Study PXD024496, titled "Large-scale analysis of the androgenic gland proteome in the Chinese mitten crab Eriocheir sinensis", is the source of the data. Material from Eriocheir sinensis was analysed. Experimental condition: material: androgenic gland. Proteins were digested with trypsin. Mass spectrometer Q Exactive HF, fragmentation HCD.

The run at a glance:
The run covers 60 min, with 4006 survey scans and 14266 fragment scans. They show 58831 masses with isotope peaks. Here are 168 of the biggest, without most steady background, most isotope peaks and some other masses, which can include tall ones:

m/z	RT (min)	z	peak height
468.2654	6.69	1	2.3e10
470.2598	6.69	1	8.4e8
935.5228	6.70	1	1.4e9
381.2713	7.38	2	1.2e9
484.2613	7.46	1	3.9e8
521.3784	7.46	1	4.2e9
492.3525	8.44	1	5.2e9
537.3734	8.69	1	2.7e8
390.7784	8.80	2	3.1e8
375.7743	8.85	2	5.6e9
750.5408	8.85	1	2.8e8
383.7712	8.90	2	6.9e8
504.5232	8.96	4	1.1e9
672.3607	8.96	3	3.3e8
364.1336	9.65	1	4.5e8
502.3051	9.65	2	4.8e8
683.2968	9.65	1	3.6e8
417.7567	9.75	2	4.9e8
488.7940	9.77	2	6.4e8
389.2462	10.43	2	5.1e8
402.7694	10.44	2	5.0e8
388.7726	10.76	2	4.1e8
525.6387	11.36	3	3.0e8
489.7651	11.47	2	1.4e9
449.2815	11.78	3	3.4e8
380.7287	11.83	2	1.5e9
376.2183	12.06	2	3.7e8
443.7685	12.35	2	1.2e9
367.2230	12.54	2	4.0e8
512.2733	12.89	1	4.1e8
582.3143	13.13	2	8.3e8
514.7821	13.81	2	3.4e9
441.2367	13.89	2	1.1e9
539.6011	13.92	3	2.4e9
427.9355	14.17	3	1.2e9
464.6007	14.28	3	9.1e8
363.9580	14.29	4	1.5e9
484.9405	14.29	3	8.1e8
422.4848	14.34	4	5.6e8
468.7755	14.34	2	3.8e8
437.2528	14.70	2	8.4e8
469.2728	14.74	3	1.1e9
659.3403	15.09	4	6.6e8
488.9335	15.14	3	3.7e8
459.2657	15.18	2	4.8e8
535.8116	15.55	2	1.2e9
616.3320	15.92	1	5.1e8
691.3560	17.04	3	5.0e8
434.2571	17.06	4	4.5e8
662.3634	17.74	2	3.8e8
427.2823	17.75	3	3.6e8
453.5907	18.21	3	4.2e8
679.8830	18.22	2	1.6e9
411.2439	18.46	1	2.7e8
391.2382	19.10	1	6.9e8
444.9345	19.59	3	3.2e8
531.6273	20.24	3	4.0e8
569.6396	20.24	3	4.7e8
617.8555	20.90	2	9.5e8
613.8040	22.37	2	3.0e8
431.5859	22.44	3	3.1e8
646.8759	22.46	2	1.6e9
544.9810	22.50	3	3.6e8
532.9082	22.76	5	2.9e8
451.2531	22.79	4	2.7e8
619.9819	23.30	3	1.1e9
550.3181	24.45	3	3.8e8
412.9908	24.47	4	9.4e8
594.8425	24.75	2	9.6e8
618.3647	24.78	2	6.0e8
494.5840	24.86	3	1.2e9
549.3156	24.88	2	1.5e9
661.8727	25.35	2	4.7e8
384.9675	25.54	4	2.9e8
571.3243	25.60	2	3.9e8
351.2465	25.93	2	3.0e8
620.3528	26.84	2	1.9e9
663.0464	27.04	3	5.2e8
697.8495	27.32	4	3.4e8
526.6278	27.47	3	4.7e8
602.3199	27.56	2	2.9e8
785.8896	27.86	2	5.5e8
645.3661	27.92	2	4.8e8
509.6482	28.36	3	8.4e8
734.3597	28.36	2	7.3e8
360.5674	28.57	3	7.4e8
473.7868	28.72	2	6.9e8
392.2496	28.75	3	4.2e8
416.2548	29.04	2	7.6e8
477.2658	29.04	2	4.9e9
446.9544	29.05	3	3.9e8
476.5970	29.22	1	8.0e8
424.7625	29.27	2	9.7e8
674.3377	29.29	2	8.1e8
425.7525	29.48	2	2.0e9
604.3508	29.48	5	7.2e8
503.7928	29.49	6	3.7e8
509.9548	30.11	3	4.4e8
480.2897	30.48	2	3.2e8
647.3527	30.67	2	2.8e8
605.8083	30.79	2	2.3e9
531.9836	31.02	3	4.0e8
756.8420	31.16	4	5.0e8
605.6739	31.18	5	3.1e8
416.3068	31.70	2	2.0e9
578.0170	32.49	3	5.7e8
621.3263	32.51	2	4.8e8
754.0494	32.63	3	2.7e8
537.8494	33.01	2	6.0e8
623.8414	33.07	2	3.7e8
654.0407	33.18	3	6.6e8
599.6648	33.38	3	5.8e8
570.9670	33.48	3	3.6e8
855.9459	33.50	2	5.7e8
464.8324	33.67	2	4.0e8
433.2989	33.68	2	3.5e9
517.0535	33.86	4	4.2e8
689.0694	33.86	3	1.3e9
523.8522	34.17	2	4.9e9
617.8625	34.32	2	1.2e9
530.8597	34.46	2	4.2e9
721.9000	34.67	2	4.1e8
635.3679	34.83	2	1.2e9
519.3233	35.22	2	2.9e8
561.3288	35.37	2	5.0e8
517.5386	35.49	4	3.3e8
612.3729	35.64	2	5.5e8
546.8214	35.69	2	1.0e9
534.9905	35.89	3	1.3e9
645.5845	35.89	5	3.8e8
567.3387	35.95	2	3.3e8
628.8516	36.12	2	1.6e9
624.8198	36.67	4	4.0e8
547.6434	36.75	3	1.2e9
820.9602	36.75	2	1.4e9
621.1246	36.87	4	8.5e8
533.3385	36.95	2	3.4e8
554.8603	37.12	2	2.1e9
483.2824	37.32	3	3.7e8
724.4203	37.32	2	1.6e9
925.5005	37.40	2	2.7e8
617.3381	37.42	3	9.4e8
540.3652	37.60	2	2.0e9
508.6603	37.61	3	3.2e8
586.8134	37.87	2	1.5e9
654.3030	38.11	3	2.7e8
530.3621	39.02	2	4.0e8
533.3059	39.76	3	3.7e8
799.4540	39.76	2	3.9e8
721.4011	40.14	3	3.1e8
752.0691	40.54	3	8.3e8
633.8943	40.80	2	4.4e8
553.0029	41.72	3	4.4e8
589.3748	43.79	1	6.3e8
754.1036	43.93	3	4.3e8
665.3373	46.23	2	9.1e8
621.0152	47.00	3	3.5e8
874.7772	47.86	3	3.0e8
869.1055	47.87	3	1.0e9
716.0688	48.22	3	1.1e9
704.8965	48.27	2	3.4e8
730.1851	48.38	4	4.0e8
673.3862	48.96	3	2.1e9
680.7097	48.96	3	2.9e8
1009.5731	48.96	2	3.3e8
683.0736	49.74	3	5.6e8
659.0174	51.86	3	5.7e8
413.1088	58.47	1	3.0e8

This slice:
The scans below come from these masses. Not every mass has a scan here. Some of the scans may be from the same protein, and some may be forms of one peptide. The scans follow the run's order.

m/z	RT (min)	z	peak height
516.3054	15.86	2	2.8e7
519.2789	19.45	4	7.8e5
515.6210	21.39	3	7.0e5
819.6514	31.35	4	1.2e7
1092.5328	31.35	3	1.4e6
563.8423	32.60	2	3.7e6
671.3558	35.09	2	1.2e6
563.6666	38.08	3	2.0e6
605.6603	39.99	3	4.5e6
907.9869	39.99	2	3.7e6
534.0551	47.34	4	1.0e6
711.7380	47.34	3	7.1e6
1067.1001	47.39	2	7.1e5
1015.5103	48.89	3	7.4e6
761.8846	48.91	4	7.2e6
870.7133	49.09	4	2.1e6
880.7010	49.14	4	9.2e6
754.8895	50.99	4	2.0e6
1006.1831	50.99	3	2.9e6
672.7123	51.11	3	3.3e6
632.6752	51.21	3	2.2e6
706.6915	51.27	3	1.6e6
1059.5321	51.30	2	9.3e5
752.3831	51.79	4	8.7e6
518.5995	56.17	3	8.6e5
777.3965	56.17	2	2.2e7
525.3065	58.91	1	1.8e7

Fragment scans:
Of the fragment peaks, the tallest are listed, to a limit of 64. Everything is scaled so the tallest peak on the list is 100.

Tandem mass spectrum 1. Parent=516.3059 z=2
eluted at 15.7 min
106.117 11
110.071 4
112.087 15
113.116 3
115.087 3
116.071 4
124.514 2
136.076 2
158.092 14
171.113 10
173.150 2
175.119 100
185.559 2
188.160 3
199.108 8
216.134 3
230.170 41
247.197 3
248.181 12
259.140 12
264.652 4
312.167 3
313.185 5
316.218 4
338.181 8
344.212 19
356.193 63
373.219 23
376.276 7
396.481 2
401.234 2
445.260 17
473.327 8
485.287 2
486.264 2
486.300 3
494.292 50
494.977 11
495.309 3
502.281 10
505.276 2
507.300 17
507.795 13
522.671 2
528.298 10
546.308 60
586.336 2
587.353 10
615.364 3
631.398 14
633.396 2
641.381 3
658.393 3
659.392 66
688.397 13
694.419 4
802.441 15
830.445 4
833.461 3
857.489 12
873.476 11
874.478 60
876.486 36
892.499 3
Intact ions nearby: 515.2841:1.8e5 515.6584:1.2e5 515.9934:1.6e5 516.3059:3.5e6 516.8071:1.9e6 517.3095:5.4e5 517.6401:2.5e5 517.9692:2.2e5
Fragment assignments:
ion	m/z
immonium R-NH3	112.087
y1-NH3	158.092
internal PT-CO	171.113
y1	175.119
internal PT	199.108
intact tag	230.170
y2-NH3	259.140
a1	316.218
b1	344.212
y3-NH3	356.193
y3	373.219
b2	445.260
y4	486.300
precursor-H2O++	507.300
precursor-NH3++	507.795
b3-H2O	528.298
b3	546.308
y5	587.353
a4	631.398
b4-H2O	641.381
b4	659.392
y6	688.397
b6	857.489
Peptide: [TMT6plex]-NTTIPTR
Posterior probability: 0.90

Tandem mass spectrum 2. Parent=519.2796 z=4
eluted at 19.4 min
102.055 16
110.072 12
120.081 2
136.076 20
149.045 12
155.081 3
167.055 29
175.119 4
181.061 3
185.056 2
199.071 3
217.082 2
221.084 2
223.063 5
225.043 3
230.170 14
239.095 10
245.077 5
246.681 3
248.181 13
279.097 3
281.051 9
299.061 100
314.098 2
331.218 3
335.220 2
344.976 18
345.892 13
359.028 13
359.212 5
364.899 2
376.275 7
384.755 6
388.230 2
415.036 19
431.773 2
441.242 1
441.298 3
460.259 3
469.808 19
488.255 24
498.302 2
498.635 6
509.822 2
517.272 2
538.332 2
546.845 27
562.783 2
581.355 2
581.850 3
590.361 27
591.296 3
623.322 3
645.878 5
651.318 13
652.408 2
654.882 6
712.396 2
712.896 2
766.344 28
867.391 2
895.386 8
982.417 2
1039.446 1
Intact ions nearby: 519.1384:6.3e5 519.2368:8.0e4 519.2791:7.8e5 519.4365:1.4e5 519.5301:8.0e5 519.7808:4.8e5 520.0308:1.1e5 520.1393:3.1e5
Fragment assignments:
ion	m/z
immonium E	102.055
immonium H	110.072
immonium Y	136.076
internal GP	155.081
internal ES-H2O	199.071
internal ES	217.082
intact tag	230.170
internal DE	245.077
internal YD	279.097
a1	331.218
y3++	335.220
y7+++	345.892
b1	359.212
y8+++	364.899
y1	376.275
y4++	384.755
y5++	441.298
a2	460.259
y6++	469.808
b2	488.255
y7-NH3++	509.822
y8-NH3++	538.332
y8++	546.845
y9-H2O++	581.355
y9-NH3++	581.850
y9++	590.361
a3	623.322
y10-H2O++	645.878
b3	651.318
y3-NH3	652.408
y10++	654.882
y11++	712.396
y11++ 13C	712.896
b4	766.344
a5	867.391
b5	895.386
b6	982.417
b7	1039.446
Peptide: [TMT6plex]-EEYDESGPGIVHRK[TMT6plex]
Posterior probability: 0.99

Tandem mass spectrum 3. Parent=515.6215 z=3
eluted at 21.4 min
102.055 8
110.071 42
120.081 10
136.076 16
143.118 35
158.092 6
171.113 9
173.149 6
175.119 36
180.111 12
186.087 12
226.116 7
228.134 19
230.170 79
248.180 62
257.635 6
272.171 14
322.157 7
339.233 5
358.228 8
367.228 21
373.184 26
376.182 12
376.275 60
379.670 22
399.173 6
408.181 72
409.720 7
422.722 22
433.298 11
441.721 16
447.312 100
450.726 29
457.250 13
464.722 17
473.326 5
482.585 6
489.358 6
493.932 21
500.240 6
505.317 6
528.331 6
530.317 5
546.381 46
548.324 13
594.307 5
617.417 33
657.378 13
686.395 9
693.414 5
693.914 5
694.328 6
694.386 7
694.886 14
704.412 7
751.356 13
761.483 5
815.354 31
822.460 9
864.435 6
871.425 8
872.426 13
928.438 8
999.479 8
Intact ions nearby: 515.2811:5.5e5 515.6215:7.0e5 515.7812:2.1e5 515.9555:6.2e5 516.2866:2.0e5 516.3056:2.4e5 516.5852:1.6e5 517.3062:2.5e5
Fragment assignments:
ion	m/z
immonium E	102.055
immonium H	110.071
internal GL-CO	143.118
internal GL	171.113
intact tag	230.170
b2++	257.635
b3++	322.157
a1	339.233
b1	367.228
y1	376.275
b4++	379.670
b5-H2O++	399.173
b5++	408.181
y2	447.312
b6++	464.722
b7++	500.240
y3	546.381
y4	617.417
b5-CH4SO	751.356
b5	815.354
b6-CH4SO	864.435
b6	928.438
b7	999.479
Peptide: [TMT6plex]-HM[Oxidation]EN[Deamidated]GLAVAK[TMT6plex]
Posterior probability: 0.98

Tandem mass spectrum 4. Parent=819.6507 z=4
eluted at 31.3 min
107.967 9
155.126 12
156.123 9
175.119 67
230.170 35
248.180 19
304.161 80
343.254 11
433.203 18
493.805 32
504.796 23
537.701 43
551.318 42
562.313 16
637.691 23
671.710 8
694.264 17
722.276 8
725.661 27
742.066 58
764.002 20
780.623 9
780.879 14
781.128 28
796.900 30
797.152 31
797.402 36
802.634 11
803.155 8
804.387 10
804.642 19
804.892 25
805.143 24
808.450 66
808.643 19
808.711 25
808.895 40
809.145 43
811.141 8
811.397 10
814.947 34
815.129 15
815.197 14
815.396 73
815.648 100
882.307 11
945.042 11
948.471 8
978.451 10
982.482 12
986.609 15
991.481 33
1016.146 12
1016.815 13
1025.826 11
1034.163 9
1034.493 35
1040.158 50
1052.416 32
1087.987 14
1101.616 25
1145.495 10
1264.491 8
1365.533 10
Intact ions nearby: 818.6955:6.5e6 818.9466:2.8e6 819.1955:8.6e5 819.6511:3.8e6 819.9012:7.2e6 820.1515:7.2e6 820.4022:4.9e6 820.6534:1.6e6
Fragment assignments:
ion	m/z
y1	175.119
intact tag	230.170
y2	304.161
b1	343.254
y3	433.203
b5++	493.805
b6++	551.318
b11+++	637.691
y5	722.276
y16+++	725.661
b14+++	742.066
y17+++	764.002
precursor-NH3++++	815.396
precursor-NH3++++ 13C	815.648
y6	882.307
b19+++	948.471
y21+++	978.451
b5	986.609
b20+++	991.481
b21+++	1034.493
y8	1052.416
y16++	1087.987
y17++	1145.495
y10	1264.491
y11	1365.533
Peptide: [TMT6plex]-LNK[TMT6plex]GDDMAK[TMT6plex]VETPDAVC[Carbamidomethyl]C[Carbamidomethyl]EEER with a sodium ion in place of a proton (+21.982 Da); the site is not settled
Posterior probability: 0.90

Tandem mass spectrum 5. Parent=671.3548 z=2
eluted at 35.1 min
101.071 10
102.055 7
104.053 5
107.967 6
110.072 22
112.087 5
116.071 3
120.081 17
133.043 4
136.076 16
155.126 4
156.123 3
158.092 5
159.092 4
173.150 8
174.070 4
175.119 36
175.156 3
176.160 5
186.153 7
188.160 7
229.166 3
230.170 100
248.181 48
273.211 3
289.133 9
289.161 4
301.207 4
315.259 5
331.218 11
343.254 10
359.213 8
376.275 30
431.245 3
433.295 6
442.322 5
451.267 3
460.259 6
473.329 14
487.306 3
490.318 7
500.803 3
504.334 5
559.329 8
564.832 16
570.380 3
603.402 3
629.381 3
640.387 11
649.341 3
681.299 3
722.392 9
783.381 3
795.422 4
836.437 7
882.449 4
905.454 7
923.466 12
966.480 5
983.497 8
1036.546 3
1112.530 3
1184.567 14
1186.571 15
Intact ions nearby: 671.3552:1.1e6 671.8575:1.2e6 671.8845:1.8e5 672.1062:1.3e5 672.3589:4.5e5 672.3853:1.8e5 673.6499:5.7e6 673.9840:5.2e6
Fragment assignments:
ion	m/z
immonium E	102.055
immonium M	104.053
immonium R-NH3	112.087
immonium Y	136.076
y1-NH3	158.092
y1	175.119
intact tag	230.170
y2-NH3	289.133
a1	331.218
b1	359.213
b2	460.259
b3	559.329
b4	722.392
y6	783.381
b5	836.437
y7	882.449
b6-H2O	905.454
b6	923.466
y8	983.497
b7	1036.546
Peptide: [TMT6plex]-ETVYNSIMR
Posterior probability: 0.99

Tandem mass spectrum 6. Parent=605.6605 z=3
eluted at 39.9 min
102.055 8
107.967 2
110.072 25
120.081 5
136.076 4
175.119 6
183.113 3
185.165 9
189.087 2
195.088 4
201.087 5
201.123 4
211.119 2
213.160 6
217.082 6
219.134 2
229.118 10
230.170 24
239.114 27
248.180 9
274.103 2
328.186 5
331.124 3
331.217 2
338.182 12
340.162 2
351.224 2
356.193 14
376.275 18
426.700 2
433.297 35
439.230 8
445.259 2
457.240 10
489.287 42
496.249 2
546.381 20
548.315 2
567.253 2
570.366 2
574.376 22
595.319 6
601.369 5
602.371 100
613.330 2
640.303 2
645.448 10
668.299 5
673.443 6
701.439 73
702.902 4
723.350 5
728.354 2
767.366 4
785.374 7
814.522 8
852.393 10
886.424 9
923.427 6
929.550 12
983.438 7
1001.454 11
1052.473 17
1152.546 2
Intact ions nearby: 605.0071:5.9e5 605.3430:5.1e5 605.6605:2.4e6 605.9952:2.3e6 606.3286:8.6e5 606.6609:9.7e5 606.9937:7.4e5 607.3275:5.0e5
Fragment assignments:
ion	m/z
immonium H	110.072
internal IV-CO	185.165
internal DT-CO	189.087
y2-H2O	201.123
internal TH-CO	211.119
internal IV	213.160
internal DT	217.082
y2	219.134
internal LD	229.118
intact tag	230.170
internal TH	239.114
internal DTG	274.103
internal VLD	328.186
internal TGDG	331.124
b1	331.217
y3-H2O	338.182
internal THT	340.162
y3	356.193
y4-H2O	439.230
y4	457.240
b3	489.287
a4	574.376
y6-H2O	595.319
b4	602.371
y6	613.330
a5	673.443
b5	701.439
y7	728.354
y8-H2O	767.366
y8	785.374
b6	814.522
y9	886.424
b7	929.550
y10-H2O	983.438
y10	1001.454
Peptide: [TMT6plex]-TTGIVLDTGDGVTHTV
Posterior probability: 0.99

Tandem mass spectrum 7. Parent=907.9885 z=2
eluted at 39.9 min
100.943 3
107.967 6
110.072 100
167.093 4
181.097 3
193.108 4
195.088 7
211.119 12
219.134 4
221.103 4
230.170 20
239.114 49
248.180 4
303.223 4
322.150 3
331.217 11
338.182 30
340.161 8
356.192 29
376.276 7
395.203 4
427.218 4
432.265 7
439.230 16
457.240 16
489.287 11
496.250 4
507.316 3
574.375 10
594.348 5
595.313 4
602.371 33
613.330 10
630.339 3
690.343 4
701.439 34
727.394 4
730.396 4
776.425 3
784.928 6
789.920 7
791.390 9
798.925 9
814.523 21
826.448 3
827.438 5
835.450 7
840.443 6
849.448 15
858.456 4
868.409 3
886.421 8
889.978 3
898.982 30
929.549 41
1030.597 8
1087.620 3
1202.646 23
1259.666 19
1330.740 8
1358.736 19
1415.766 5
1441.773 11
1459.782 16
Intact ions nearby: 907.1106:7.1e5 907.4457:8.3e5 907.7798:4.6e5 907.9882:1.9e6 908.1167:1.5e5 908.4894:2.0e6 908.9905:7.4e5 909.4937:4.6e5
The same neutral mass as scan 6, in a different charge state and at about the same time. Shared peaks include scan 6's b5, b6, b7, y2, y3, y4, y6 and y9.
Fragment assignments:
ion	m/z
immonium H	110.072
internal TH-CO	211.119
y2	219.134
internal TH-H2O	221.103
intact tag	230.170
internal TH	239.114
a1	303.223
internal THT-H2O	322.150
b1	331.217
y3-H2O	338.182
internal THT	340.161
y3	356.192
internal GVTH	395.203
b2	432.265
y4-H2O	439.230
y4	457.240
b3	489.287
a4	574.375
y6-H2O	595.313
b4	602.371
y6	613.330
b5	701.439
b14-H2O++	789.920
b14++	798.925
b6	814.523
b15-H2O++	840.443
b15++	849.448
y9-H2O	868.409
y9	886.421
precursor-H2O++	898.982
b7	929.549
b8	1030.597
b9	1087.620
b10	1202.646
b11	1259.666
a12	1330.740
b12	1358.736
b13-H2O	1441.773
b13	1459.782
Peptide: [TMT6plex]-TTGIVLDTGDGVTHTV
Posterior probability: 0.99

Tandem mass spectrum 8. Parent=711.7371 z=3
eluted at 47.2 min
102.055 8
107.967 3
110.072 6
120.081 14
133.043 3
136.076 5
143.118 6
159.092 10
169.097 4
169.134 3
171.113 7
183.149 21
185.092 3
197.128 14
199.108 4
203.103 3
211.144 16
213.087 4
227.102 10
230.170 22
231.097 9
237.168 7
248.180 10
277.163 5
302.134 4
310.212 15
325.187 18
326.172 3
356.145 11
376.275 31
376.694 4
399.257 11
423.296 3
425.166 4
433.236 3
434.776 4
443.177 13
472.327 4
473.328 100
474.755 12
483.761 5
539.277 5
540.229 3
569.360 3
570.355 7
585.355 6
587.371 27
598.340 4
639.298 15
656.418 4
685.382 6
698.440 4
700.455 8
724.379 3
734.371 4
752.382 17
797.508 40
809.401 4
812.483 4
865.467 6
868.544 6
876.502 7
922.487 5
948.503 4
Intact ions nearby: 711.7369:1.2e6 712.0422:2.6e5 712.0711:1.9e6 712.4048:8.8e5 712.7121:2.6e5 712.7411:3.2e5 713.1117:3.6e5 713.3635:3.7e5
Fragment assignments:
ion	m/z
immonium E	102.055
a2	143.118
internal AP	169.097
internal PV-CO	169.134
b2	171.113
internal PL-CO	183.149
internal SP	185.092
internal PV	197.128
internal PE-CO	199.108
internal TE-CO	203.103
internal PL	211.144
internal TE-H2O	213.087
internal PE	227.102
intact tag	230.170
internal TE	231.097
y2++	237.168
internal TEA	302.134
internal PVL	310.212
internal PLN	325.187
internal PEE	356.145
y1	376.275
y5++	399.257
internal PVLL	423.296
y6++	434.776
internal PEES	443.177
y2	473.328
internal PEESP	540.229
y3-H2O	569.360
y3	587.371
internal PEESPV	639.298
y4	700.455
y5	797.508
b8	809.401
y6	868.544
b9	922.487
Peptide: VAPEESPVLLTEAPLNPK[TMT6plex]
Posterior probability: 0.99

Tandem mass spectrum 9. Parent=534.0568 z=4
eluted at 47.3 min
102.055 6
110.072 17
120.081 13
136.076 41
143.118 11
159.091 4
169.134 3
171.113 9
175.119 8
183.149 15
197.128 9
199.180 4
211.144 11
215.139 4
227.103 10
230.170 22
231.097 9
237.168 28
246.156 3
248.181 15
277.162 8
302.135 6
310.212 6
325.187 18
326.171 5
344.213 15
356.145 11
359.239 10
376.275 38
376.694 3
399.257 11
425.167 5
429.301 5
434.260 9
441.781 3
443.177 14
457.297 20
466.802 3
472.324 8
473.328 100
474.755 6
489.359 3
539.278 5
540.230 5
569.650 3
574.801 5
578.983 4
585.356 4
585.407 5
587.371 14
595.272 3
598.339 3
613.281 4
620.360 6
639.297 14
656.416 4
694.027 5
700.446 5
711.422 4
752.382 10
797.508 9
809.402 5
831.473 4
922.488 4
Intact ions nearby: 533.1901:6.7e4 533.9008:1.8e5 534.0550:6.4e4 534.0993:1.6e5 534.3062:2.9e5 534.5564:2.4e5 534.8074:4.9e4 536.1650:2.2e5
Same neutral mass as scan 8, in a different charge state and at about the same time. The peaks in common include scan 8's b8, b9, y1, y2, y2++, y3, y5 and y5++.
Fragment assignments:
ion	m/z
immonium E	102.055
a2	143.118
b2	171.113
intact tag	230.170
y2++	237.168
internal TEA	302.135
internal PVL	310.212
internal PLN	325.187
internal PEE	356.145
y1	376.275
y5++	399.257
internal PEES	443.177
y2	473.328
internal PEESP	540.230
y3	587.371
b6-H2O	595.272
b6	613.281
internal PEESPV	639.297
y5	797.508
b8	809.402
b9	922.488
Peptide: VAPEESPVLLTEAPLNPK[TMT6plex]
Posterior probability: 0.99

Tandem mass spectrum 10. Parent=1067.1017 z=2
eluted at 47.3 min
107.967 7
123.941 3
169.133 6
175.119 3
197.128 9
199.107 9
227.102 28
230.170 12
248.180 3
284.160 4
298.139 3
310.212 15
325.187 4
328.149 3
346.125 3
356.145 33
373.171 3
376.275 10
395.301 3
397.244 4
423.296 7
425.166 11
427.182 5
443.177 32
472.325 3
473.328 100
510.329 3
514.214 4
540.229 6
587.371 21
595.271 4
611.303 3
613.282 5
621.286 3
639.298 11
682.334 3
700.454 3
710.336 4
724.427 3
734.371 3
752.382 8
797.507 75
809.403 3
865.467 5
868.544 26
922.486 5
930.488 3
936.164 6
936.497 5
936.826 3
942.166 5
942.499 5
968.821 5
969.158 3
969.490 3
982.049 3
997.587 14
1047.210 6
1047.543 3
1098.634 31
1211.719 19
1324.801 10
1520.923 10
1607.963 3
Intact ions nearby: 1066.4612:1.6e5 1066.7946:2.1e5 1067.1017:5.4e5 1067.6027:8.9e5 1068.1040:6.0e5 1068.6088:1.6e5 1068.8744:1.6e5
Same neutral mass as scan 8, at another charge and at about the same time. Recurring here: scan 8's b8, b9, y1, y2, y3, y4, y5 and y6.
Fragment assignments:
ion	m/z
internal PV-CO	169.133
internal PV	197.128
internal PE-CO	199.107
internal PE	227.102
intact tag	230.170
internal SPV	284.160
internal APE	298.139
internal PVL	310.212
internal PLN	325.187
internal EES	346.125
internal PEE	356.145
y1	376.275
internal SPVL	397.244
internal PVLL	423.296
internal APEE	427.182
internal PEES	443.177
y2	473.328
internal PEESP	540.229
y3	587.371
b6-H2O	595.271
b6	613.282
internal PEESPV	639.298
y4	700.454
b7	710.336
y5	797.507
b8	809.403
y6	868.544
b9	922.486
y16++	982.049
y7	997.587
y8	1098.634
y9	1211.719
y10	1324.801
y12	1520.923
y13	1607.963
Peptide: VAPEESPVLLTEAPLNPK[TMT6plex]
Posterior probability: 0.99

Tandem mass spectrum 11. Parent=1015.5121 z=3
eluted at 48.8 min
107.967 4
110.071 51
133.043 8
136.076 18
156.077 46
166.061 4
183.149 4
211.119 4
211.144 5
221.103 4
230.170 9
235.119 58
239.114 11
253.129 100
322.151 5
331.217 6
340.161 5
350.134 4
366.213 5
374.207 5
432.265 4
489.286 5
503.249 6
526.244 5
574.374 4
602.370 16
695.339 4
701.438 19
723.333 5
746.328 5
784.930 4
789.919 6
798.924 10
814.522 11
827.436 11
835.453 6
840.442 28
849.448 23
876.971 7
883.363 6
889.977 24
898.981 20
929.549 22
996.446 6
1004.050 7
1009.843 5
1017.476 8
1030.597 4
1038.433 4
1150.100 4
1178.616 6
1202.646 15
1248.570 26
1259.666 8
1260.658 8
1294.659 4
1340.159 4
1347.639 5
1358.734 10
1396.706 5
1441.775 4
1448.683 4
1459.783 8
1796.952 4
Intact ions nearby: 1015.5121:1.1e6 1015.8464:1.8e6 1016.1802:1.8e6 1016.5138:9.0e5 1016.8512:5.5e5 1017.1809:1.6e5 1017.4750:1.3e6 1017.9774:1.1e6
Relative to scan 7, the neutral mass is about 1229.55 Da heavier. The peaks in common include that scan's b7, b8, b10, b11, b12, b13, b14++ and b15++. Shifted by that mass: scan 7's y2 to 1448.683 (y12 here).
Fragment assignments:
ion	m/z
immonium H	110.071
immonium C(cam)	133.043
immonium Y	136.076
y1	156.077
internal PI-CO	183.149
internal TH-CO	211.119
internal PI	211.144
internal TH-H2O	221.103
intact tag	230.170
y2-H2O	235.119
internal TH	239.114
y2	253.129
internal THT-H2O	322.151
b1	331.217
internal THT	340.161
internal YEG	350.134
y3	366.213
internal PIY	374.207
b2	432.265
b3	489.286
internal PIYE	503.249
y4	526.244
a4	574.374
b4	602.370
b5	701.438
internal PIYEGY	723.333
y6	746.328
b14-H2O++	789.919
b14++	798.924
b6	814.522
b15-H2O++	840.442
b15++	849.448
b16-H2O++	889.977
b16++	898.981
b7	929.549
b18++	1004.050
precursor-NH3+++	1009.843
b8	1030.597
y8	1038.433
b20++	1150.100
b21++	1178.616
b10	1202.646
y10	1248.570
b11	1259.666
b23++	1340.159
y11	1347.639
b12	1358.734
b24++	1396.706
b13-H2O	1441.775
y12	1448.683
b13	1459.783
b16	1796.952
Peptide: [TMT6plex]-TTGIVLDTGDGVTHTVPIYEGYC[Carbamidomethyl]LPH
Posterior probability: 0.99

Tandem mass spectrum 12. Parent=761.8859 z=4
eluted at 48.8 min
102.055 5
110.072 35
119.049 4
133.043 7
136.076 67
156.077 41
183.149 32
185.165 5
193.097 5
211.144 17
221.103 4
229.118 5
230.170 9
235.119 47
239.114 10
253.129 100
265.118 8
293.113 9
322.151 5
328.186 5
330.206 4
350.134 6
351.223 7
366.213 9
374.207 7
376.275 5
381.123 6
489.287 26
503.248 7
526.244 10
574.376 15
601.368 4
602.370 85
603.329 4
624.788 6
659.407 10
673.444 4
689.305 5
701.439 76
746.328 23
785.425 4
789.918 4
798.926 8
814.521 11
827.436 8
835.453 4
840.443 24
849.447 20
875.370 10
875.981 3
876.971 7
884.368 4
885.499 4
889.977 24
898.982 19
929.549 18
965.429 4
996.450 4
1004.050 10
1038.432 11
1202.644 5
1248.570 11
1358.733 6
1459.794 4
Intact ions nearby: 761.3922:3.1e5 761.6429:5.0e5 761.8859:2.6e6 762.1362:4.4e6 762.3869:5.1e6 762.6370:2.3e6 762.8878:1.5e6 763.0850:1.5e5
The same neutral mass as scan 11, at another charge and at about the same time. The peaks in common include scan 11's b18++, y1, y2, y3, y4, y6, y8 and y10.
Fragment assignments:
ion	m/z
immonium E	102.055
immonium H	110.072
immonium C(cam)	133.043
immonium Y	136.076
y1	156.077
internal PI-CO	183.149
internal PI	211.144
internal TH-H2O	221.103
internal LD	229.118
intact tag	230.170
y2-H2O	235.119
internal TH	239.114
y2	253.129
internal YE-CO	265.118
internal YE	293.113
internal VLD	328.186
internal YEG	350.134
y3	366.213
internal PIY	374.207
internal GYC[Carbamidomethyl]	381.123
b3	489.287
internal PIYE	503.248
y4	526.244
a4	574.376
b4	602.370
y10++	624.788
a5	673.444
y5	689.305
b5	701.439
y6	746.328
b14-H2O++	789.918
b14++	798.926
b6	814.521
b15-H2O++	840.443
b15++	849.447
y7	875.370
b16-H2O++	889.977
b16++	898.982
b7	929.549
b18++	1004.050
y8	1038.432
b10	1202.644
y10	1248.570
b12	1358.733
b13	1459.794
Peptide: [TMT6plex]-TTGIVLDTGDGVTHTVPIYEGYC[Carbamidomethyl]LPH
Posterior probability: 0.99

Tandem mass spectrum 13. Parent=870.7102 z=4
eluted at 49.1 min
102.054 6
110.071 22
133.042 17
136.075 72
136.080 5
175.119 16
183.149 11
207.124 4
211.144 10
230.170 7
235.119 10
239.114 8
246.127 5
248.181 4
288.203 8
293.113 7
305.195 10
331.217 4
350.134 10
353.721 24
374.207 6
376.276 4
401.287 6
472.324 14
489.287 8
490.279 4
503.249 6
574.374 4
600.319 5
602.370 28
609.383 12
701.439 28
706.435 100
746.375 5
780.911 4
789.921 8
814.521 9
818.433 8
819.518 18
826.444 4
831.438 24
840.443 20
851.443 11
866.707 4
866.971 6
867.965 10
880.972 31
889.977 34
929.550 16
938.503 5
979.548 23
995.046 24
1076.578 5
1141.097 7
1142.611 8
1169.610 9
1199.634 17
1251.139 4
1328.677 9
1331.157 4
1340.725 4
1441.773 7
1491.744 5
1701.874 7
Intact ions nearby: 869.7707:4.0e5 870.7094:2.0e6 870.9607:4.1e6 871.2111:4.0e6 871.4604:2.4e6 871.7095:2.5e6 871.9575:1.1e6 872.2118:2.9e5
Compared with scan 12, the neutral mass is about 435.30 Da heavier. Recurring here: that scan's b3, b4, b5, b6 and b7.
Fragment assignments:
ion	m/z
immonium E	102.054
immonium H	110.071
immonium C(cam)	133.042
immonium Y	136.075
y1	175.119
internal PI-CO	183.149
internal PH-CO	207.124
internal PI	211.144
intact tag	230.170
internal PH	235.119
internal TH	239.114
y2	288.203
internal YE	293.113
y5++	305.195
b1	331.217
internal YEG	350.134
y6++	353.721
internal PIY	374.207
y3	401.287
y4	472.324
b3	489.287
y8++	490.279
internal PIYE	503.249
a4	574.374
y10++	600.319
b4	602.370
y5	609.383
b5	701.439
y6	706.435
y12++	746.375
b14-H2O++	780.911
b14++	789.921
b6	814.521
y7	819.518
b15-H2O++	831.438
b15++	840.443
y14++	851.443
b16-H2O++	880.972
b16++	889.977
b7	929.550
b17++	938.503
y8	979.548
b18++	995.046
b19++	1076.578
b20++	1141.097
y9	1142.611
b21++	1169.610
y10	1199.634
b22++	1251.139
y11	1328.677
b23++	1331.157
b12	1340.725
b13	1441.773
y12	1491.744
y14	1701.874
Peptide: [TMT6plex]-TTGIVLDTGD[Dehydrated]GVTHTVPIYEGYC[Carbamidomethyl]LPHAILR
Posterior probability: 0.75
Close rivals: [TMT6plex]-TTGIVLDT[Dehydrated]GDGVTHTVPIYEGYC[Carbamidomethyl]LPHAILR - 0.05; something else - 0.20

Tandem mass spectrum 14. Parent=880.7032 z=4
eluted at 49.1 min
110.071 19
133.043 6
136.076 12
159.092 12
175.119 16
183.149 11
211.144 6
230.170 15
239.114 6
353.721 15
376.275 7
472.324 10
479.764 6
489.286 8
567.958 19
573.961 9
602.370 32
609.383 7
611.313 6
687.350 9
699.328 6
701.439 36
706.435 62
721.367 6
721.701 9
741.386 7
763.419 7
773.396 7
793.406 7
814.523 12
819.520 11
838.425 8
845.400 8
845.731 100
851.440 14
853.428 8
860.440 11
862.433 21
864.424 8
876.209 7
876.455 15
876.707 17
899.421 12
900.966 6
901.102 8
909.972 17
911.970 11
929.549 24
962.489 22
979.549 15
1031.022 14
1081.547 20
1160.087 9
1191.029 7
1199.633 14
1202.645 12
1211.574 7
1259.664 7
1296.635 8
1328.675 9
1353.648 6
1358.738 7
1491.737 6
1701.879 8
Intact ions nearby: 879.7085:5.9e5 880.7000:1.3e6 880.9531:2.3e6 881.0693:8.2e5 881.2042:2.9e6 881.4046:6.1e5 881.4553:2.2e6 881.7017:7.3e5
Fragment assignments: none
Peptide: unidentified

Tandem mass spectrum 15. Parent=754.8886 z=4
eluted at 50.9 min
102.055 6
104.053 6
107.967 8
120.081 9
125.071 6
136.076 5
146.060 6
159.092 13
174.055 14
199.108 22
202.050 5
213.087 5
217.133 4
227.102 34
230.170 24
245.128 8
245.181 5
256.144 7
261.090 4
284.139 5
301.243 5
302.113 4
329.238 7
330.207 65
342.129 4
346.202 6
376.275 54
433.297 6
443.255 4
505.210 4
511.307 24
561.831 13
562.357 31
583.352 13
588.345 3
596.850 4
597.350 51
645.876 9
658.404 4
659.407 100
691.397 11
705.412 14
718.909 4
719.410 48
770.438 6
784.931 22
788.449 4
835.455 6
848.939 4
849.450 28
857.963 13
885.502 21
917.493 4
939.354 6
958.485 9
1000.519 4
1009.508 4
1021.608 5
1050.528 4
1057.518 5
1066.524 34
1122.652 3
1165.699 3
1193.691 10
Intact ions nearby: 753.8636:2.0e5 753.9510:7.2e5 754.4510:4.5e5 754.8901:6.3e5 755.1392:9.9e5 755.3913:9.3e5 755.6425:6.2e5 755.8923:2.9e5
Fragment assignments:
ion	m/z
immonium E	102.055
immonium M	104.053
immonium F	120.081
immonium Y	136.076
immonium W	159.092
internal PE-CO	199.108
internal DP	213.087
internal PF-CO	217.133
internal PE	227.102
intact tag	230.170
internal PF	245.128
internal PW-CO	256.144
internal ME	261.090
internal PW	284.139
a1	301.243
b1	329.238
y3++	330.207
internal DPE	342.129
y1	376.275
y5++	443.255
internal PFME	505.210
b5++	511.307
b6++	561.831
y2	562.357
b7-H2O++	588.345
b7++	597.350
b8++	645.876
y3	659.407
b9++	719.410
y4-H2O	770.438
b10++	784.931
y4	788.449
b11++	849.450
y5	885.502
b12++	958.485
b5	1021.608
b14-H2O++	1057.518
b14++	1066.524
b6	1122.652
a7	1165.699
b7	1193.691
Peptide: [TMT6plex]-VGYK[TMT6plex]DTAPFMEW[Dioxidation]TDPEPWK[TMT6plex]
Posterior probability: 0.90

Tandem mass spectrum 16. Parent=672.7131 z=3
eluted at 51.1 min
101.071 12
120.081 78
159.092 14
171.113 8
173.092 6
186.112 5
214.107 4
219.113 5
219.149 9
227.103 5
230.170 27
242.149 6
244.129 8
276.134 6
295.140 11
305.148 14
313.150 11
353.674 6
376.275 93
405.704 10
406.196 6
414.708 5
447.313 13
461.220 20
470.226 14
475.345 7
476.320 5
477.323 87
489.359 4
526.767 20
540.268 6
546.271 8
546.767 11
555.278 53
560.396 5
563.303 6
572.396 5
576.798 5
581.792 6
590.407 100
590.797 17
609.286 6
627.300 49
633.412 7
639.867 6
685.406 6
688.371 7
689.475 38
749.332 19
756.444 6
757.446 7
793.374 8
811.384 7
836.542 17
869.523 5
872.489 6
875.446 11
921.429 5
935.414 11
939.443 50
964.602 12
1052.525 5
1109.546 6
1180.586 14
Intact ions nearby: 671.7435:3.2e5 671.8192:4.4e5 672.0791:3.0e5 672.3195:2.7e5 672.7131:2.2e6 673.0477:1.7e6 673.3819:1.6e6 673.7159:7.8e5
Fragment assignments:
ion	m/z
immonium Q	101.071
immonium F	120.081
internal IG	171.113
internal AF	219.113
intact tag	230.170
internal QI	242.149
internal GAF	276.134
internal PSQ-H2O	295.140
internal PSQ	313.150
y1	376.275
y2	477.323
b2	540.268
b3-CH4SO	563.303
y3-H2O	572.396
y3	590.407
b3-H2O	609.286
b3	627.300
y4	689.475
b5-H2O	793.374
b5	811.384
y5	836.542
b6-CH4SO	875.446
b6-H2O	921.429
b6	939.443
y7	964.602
b7	1052.525
b8	1109.546
b9	1180.586
Peptide: [TMT6plex]-M[Oxidation]YSPSQIGAFVLTK[TMT6plex]
Posterior probability: 0.99

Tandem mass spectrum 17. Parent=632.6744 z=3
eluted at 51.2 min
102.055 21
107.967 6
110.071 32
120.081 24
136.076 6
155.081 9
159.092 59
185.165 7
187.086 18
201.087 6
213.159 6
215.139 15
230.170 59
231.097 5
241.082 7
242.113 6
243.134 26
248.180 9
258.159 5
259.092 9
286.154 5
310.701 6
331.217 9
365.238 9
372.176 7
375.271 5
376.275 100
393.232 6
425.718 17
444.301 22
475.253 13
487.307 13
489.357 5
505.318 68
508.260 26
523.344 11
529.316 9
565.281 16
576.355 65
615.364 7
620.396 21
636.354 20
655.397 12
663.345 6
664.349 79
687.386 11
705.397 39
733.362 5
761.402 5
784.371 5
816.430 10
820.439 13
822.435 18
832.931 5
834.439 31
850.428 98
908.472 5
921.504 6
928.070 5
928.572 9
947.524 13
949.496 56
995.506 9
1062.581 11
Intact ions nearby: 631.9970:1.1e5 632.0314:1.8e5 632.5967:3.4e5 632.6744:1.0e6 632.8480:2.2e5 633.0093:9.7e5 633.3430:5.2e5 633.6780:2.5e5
Fragment assignments:
ion	m/z
immonium E	102.055
immonium Y	136.076
immonium W	159.092
internal VL-CO	185.165
internal EA	201.087
internal VL	213.159
internal LE-CO	215.139
intact tag	230.170
internal EE-CO	231.097
internal EE-H2O	241.082
internal LE	243.134
internal VW-CO	258.159
internal EE	259.092
internal VW	286.154
a1	365.238
internal LEE	372.176
y1	376.275
b1	393.232
y2-H2O	487.307
y2	505.318
b2	508.260
b3	565.281
y3	576.355
a4	636.354
b4	664.349
y4-H2O	687.386
y4	705.397
y5-H2O	816.430
a5	822.435
y5	834.439
b5	850.428
a6	921.504
y6	947.524
b6	949.496
b7	1062.581
Peptide: [TMT6plex]-YN[Deamidated]GVWVLEEAEK[TMT6plex]
Posterior probability: 0.99

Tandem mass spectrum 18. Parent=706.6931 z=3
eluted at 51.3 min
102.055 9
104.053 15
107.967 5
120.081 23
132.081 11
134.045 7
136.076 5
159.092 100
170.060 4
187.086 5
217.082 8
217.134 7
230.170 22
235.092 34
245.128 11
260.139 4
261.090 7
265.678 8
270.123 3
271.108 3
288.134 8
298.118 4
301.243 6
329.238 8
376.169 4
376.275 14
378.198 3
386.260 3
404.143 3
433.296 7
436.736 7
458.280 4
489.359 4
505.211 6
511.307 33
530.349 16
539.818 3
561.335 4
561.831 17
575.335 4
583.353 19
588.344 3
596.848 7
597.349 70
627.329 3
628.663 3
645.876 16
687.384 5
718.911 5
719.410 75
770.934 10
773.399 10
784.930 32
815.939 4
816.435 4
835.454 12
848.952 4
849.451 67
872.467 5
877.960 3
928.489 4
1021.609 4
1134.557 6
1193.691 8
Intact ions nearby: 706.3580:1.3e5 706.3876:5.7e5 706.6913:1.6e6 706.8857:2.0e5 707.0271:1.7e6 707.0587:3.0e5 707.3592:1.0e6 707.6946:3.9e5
Against scan 15, this peptide measures about 898.47 Da lighter. Recurring here: that scan's b5++, b6++, b7, b7++, b8++, b9++, b10++ and b11++.
Fragment assignments:
ion	m/z
immonium E	102.055
immonium M	104.053
immonium F	120.081
y1	134.045
immonium Y	136.076
immonium W	159.092
y2-H2O	217.082
internal PF-CO	217.134
intact tag	230.170
y2	235.092
internal PF	245.128
internal WT-CO	260.139
internal ME	261.090
internal WT-H2O	270.123
internal WT	288.134
a1	301.243
b1	329.238
internal PFM	376.169
b2	386.260
internal PFME	505.211
b5++	511.307
b6++	561.831
b7-H2O++	588.344
b7++	597.349
b8++	645.876
b9++	719.410
b10++	784.930
b11++	849.451
b5	1021.609
b7	1193.691
Peptide: [TMT6plex]-VGYK[TMT6plex]DTAPFMEWTD
Posterior probability: 0.99

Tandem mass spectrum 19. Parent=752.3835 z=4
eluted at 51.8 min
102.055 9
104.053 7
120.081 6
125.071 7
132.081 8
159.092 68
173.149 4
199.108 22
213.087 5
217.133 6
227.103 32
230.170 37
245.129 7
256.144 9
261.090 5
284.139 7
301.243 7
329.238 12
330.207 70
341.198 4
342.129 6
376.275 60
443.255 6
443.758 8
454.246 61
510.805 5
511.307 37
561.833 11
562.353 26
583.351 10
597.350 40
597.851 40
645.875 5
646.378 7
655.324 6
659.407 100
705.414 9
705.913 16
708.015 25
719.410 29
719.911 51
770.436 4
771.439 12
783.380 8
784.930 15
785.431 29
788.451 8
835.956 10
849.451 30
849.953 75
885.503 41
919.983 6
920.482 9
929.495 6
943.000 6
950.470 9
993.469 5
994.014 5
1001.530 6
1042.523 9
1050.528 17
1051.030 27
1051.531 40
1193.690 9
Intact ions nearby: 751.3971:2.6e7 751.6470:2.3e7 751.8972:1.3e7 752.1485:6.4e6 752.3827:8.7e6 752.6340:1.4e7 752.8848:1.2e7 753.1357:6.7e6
Relative to scan 15, the neutral mass is about 10.02 Da lighter. Recurring here: that scan's b11++, y1, y2, y3, y3++, y4, y5 and y5++.
Fragment assignments:
ion	m/z
immonium E	102.055
immonium M	104.053
immonium F	120.081
immonium W	159.092
internal PE-CO	199.108
internal PF-CO	217.133
internal PE	227.103
intact tag	230.170
internal PF	245.129
internal PW-CO	256.144
internal ME	261.090
internal PW	284.139
a1	301.243
b1	329.238
y3++	330.207
y1	376.275
y5++	443.255
b5++	511.307
b6++	561.833
y2	562.353
b7++	597.350
b7++ 13C	597.851
b8++	645.875
b8++ 13C	646.378
y8++	655.324
y3	659.407
b9++	719.410
y4-H2O	770.436
b10++	784.930
y4	788.451
b11++	849.451
y5	885.503
y14++	993.469
b7	1193.690
Peptide: [TMT6plex]-VGYK[TMT6plex]DTAPFMEWTDPEPWK[TMT6plex] and a sodium ion in place of a proton (+21.982 Da), position not fixed by the fragments
Posterior probability: 0.90

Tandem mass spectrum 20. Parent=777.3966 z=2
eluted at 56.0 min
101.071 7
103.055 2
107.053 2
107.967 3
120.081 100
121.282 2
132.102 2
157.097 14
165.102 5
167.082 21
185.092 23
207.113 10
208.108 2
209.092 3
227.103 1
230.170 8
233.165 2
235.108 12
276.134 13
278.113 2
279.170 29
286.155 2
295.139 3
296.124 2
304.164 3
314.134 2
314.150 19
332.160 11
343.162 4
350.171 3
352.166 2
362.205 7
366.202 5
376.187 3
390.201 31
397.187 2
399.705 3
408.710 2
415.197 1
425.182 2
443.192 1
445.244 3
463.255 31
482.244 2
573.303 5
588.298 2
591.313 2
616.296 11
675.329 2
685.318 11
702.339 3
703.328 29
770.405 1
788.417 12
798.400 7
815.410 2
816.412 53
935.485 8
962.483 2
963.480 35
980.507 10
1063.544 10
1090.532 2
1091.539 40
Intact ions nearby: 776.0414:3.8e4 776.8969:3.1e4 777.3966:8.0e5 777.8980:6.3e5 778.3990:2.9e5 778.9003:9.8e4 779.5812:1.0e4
Fragment assignments:
ion	m/z
immonium Q	101.071
immonium F	120.081
y1	132.102
internal PS-CO	157.097
internal PS-H2O	167.082
internal PS	185.092
internal SF-CO	207.113
internal PE-H2O	209.092
internal PE	227.103
intact tag	230.170
internal SF	235.108
internal FQ	276.134
y2	279.170
internal PES-H2O	296.124
internal PES	314.134
internal PSF-H2O	314.150
internal PSF	332.160
a1	362.205
y3	366.202
b1	390.201
y4-H2O	445.244
y4	463.255
y5-H2O	573.303
a3	588.298
y5	591.313
b3	616.296
a4	675.329
b4-H2O	685.318
b4	703.328
a5	788.417
b5-H2O	798.400
b5	816.412
a6	935.485
b6	963.480
a7	1063.544
b7	1091.539
Peptide: [TMT6plex]-C[Carbamidomethyl]PESLFQPSFL
Posterior probability: 0.99

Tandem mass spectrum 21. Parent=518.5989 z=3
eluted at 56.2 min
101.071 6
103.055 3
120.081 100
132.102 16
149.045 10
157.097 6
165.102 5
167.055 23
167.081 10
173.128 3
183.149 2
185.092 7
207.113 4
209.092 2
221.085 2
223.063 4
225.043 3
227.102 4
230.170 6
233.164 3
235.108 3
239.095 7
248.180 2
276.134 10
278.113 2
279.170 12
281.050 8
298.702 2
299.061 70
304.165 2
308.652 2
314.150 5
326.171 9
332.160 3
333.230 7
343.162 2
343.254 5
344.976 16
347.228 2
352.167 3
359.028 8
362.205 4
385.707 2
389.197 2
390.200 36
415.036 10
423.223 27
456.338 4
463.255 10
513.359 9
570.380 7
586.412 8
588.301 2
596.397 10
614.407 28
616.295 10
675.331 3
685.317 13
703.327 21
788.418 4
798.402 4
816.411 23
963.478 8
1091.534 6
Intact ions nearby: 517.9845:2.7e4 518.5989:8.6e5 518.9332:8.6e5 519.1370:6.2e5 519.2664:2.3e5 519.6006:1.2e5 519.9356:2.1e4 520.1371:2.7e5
The same neutral mass as scan 20, at another charge and at about the same time. Recurring here: scan 20's b3, b4, b5, b6, b7, y1, y2 and y4.
Fragment assignments:
ion	m/z
immonium Q	101.071
immonium F	120.081
y1	132.102
internal PS-CO	157.097
internal PS-H2O	167.081
internal PS	185.092
internal SF-CO	207.113
internal PE-H2O	209.092
internal PE	227.102
intact tag	230.170
internal SF	235.108
internal FQ	276.134
y2	279.170
internal PSF-H2O	314.150
internal PSF	332.160
a1	362.205
b1	390.200
y4	463.255
a3	588.301
b3	616.295
a4	675.331
b4-H2O	685.317
b4	703.327
a5	788.418
b5-H2O	798.402
b5	816.411
b6	963.478
b7	1091.534
Peptide: [TMT6plex]-C[Carbamidomethyl]PESLFQPSFL
Posterior probability: 0.99

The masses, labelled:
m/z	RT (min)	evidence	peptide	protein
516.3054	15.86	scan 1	[TMT6plex]-NTTIPTR	Heat shock protein 70 (A0A8K1X2Y3)
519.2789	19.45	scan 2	[TMT6plex]-EEYDESGPGIVHRK[TMT6plex]	ActSK1
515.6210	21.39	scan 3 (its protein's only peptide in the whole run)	[TMT6plex]-HM[Oxidation]EN[Deamidated]GLAVAK[TMT6plex]	cystathionine gamma-lyase (A0AAU7YU67) (rests on one peptide)
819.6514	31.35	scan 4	[TMT6plex]-LNK[TMT6plex]GDDMAK[TMT6plex]VETPDAVC[Carbamidomethyl]C[Carbamidomethyl]EEER with a sodium ion in place of a proton (+21.982 Da) (unlocalised)	FAMeT
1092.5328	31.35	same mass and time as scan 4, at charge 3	[TMT6plex]-LNK[TMT6plex]GDDMAK[TMT6plex]VETPDAVC[Carbamidomethyl]C[Carbamidomethyl]EEER and a sodium ion in place of a proton (+21.982 Da), position not fixed by the fragments	FAMeT
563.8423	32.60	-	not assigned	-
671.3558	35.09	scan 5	[TMT6plex]-ETVYNSIMR	ActSK1
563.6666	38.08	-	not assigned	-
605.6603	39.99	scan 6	[TMT6plex]-TTGIVLDTGDGVTHTV	ActSK1
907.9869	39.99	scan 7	[TMT6plex]-TTGIVLDTGDGVTHTV	ActSK1
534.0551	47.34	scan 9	VAPEESPVLLTEAPLNPK[TMT6plex]	ActSK1
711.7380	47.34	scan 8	VAPEESPVLLTEAPLNPK[TMT6plex]	ActSK1
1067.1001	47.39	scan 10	VAPEESPVLLTEAPLNPK[TMT6plex]	ActSK1
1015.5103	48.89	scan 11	[TMT6plex]-TTGIVLDTGDGVTHTVPIYEGYC[Carbamidomethyl]LPH	ActSK1
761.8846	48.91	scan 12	[TMT6plex]-TTGIVLDTGDGVTHTVPIYEGYC[Carbamidomethyl]LPH	ActSK1
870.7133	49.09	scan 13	[TMT6plex]-TTGIVLDTGD[Dehydrated]GVTHTVPIYEGYC[Carbamidomethyl]LPHAILR (uncertain)	ActSK1, if the peptide is right
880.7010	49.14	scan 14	not assigned	-
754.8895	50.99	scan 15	[TMT6plex]-VGYK[TMT6plex]DTAPFMEW[Dioxidation]TDPEPWK[TMT6plex]	FAMeT
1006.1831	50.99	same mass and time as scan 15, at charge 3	[TMT6plex]-VGYK[TMT6plex]DTAPFMEW[Dioxidation]TDPEPWK[TMT6plex]	FAMeT
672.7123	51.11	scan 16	[TMT6plex]-M[Oxidation]YSPSQIGAFVLTK[TMT6plex]	Heat shock protein 70 (A0A8K1X2Y3)
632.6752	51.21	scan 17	[TMT6plex]-YN[Deamidated]GVWVLEEAEK[TMT6plex]	Calnexin (A0A193DUV6)
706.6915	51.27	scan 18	[TMT6plex]-VGYK[TMT6plex]DTAPFMEWTD	FAMeT
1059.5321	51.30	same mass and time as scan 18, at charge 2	[TMT6plex]-VGYK[TMT6plex]DTAPFMEWTD	FAMeT
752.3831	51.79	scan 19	[TMT6plex]-VGYK[TMT6plex]DTAPFMEWTDPEPWK[TMT6plex] with a sodium ion in place of a proton (+21.982 Da); the site is not settled	FAMeT
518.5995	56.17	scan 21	[TMT6plex]-C[Carbamidomethyl]PESLFQPSFL	ActSK1
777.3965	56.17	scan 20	[TMT6plex]-C[Carbamidomethyl]PESLFQPSFL	ActSK1
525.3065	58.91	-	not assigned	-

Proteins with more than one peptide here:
- Scans 1 and 16: 2 peptides of Heat shock protein 70 (A0A8K1X2Y3, Eriocheir sinensis). These scans cover residues 118-131 and 419-425 of its 638 residues.
- Scans 2, 5, 6, 7, 8, 9, 10, 11, 12, 20 and 21: 6 peptides of Skeletal muscle actin 1 (ActSK1, A0A0B5J9E4, Eriocheir sinensis). These scans cover residues 97-114, 149-174, 258-268, 277-285 and 361-374 of its 376 residues. Scan 13 may belong here too.
- Scans 4, 15, 18 and 19: 3 peptides of Farnesoic acid O-methyltransferase (FAMeT, D0ENM5, Eriocheir sinensis). These scans cover residues 204-225 and 238-256 of its 276 residues.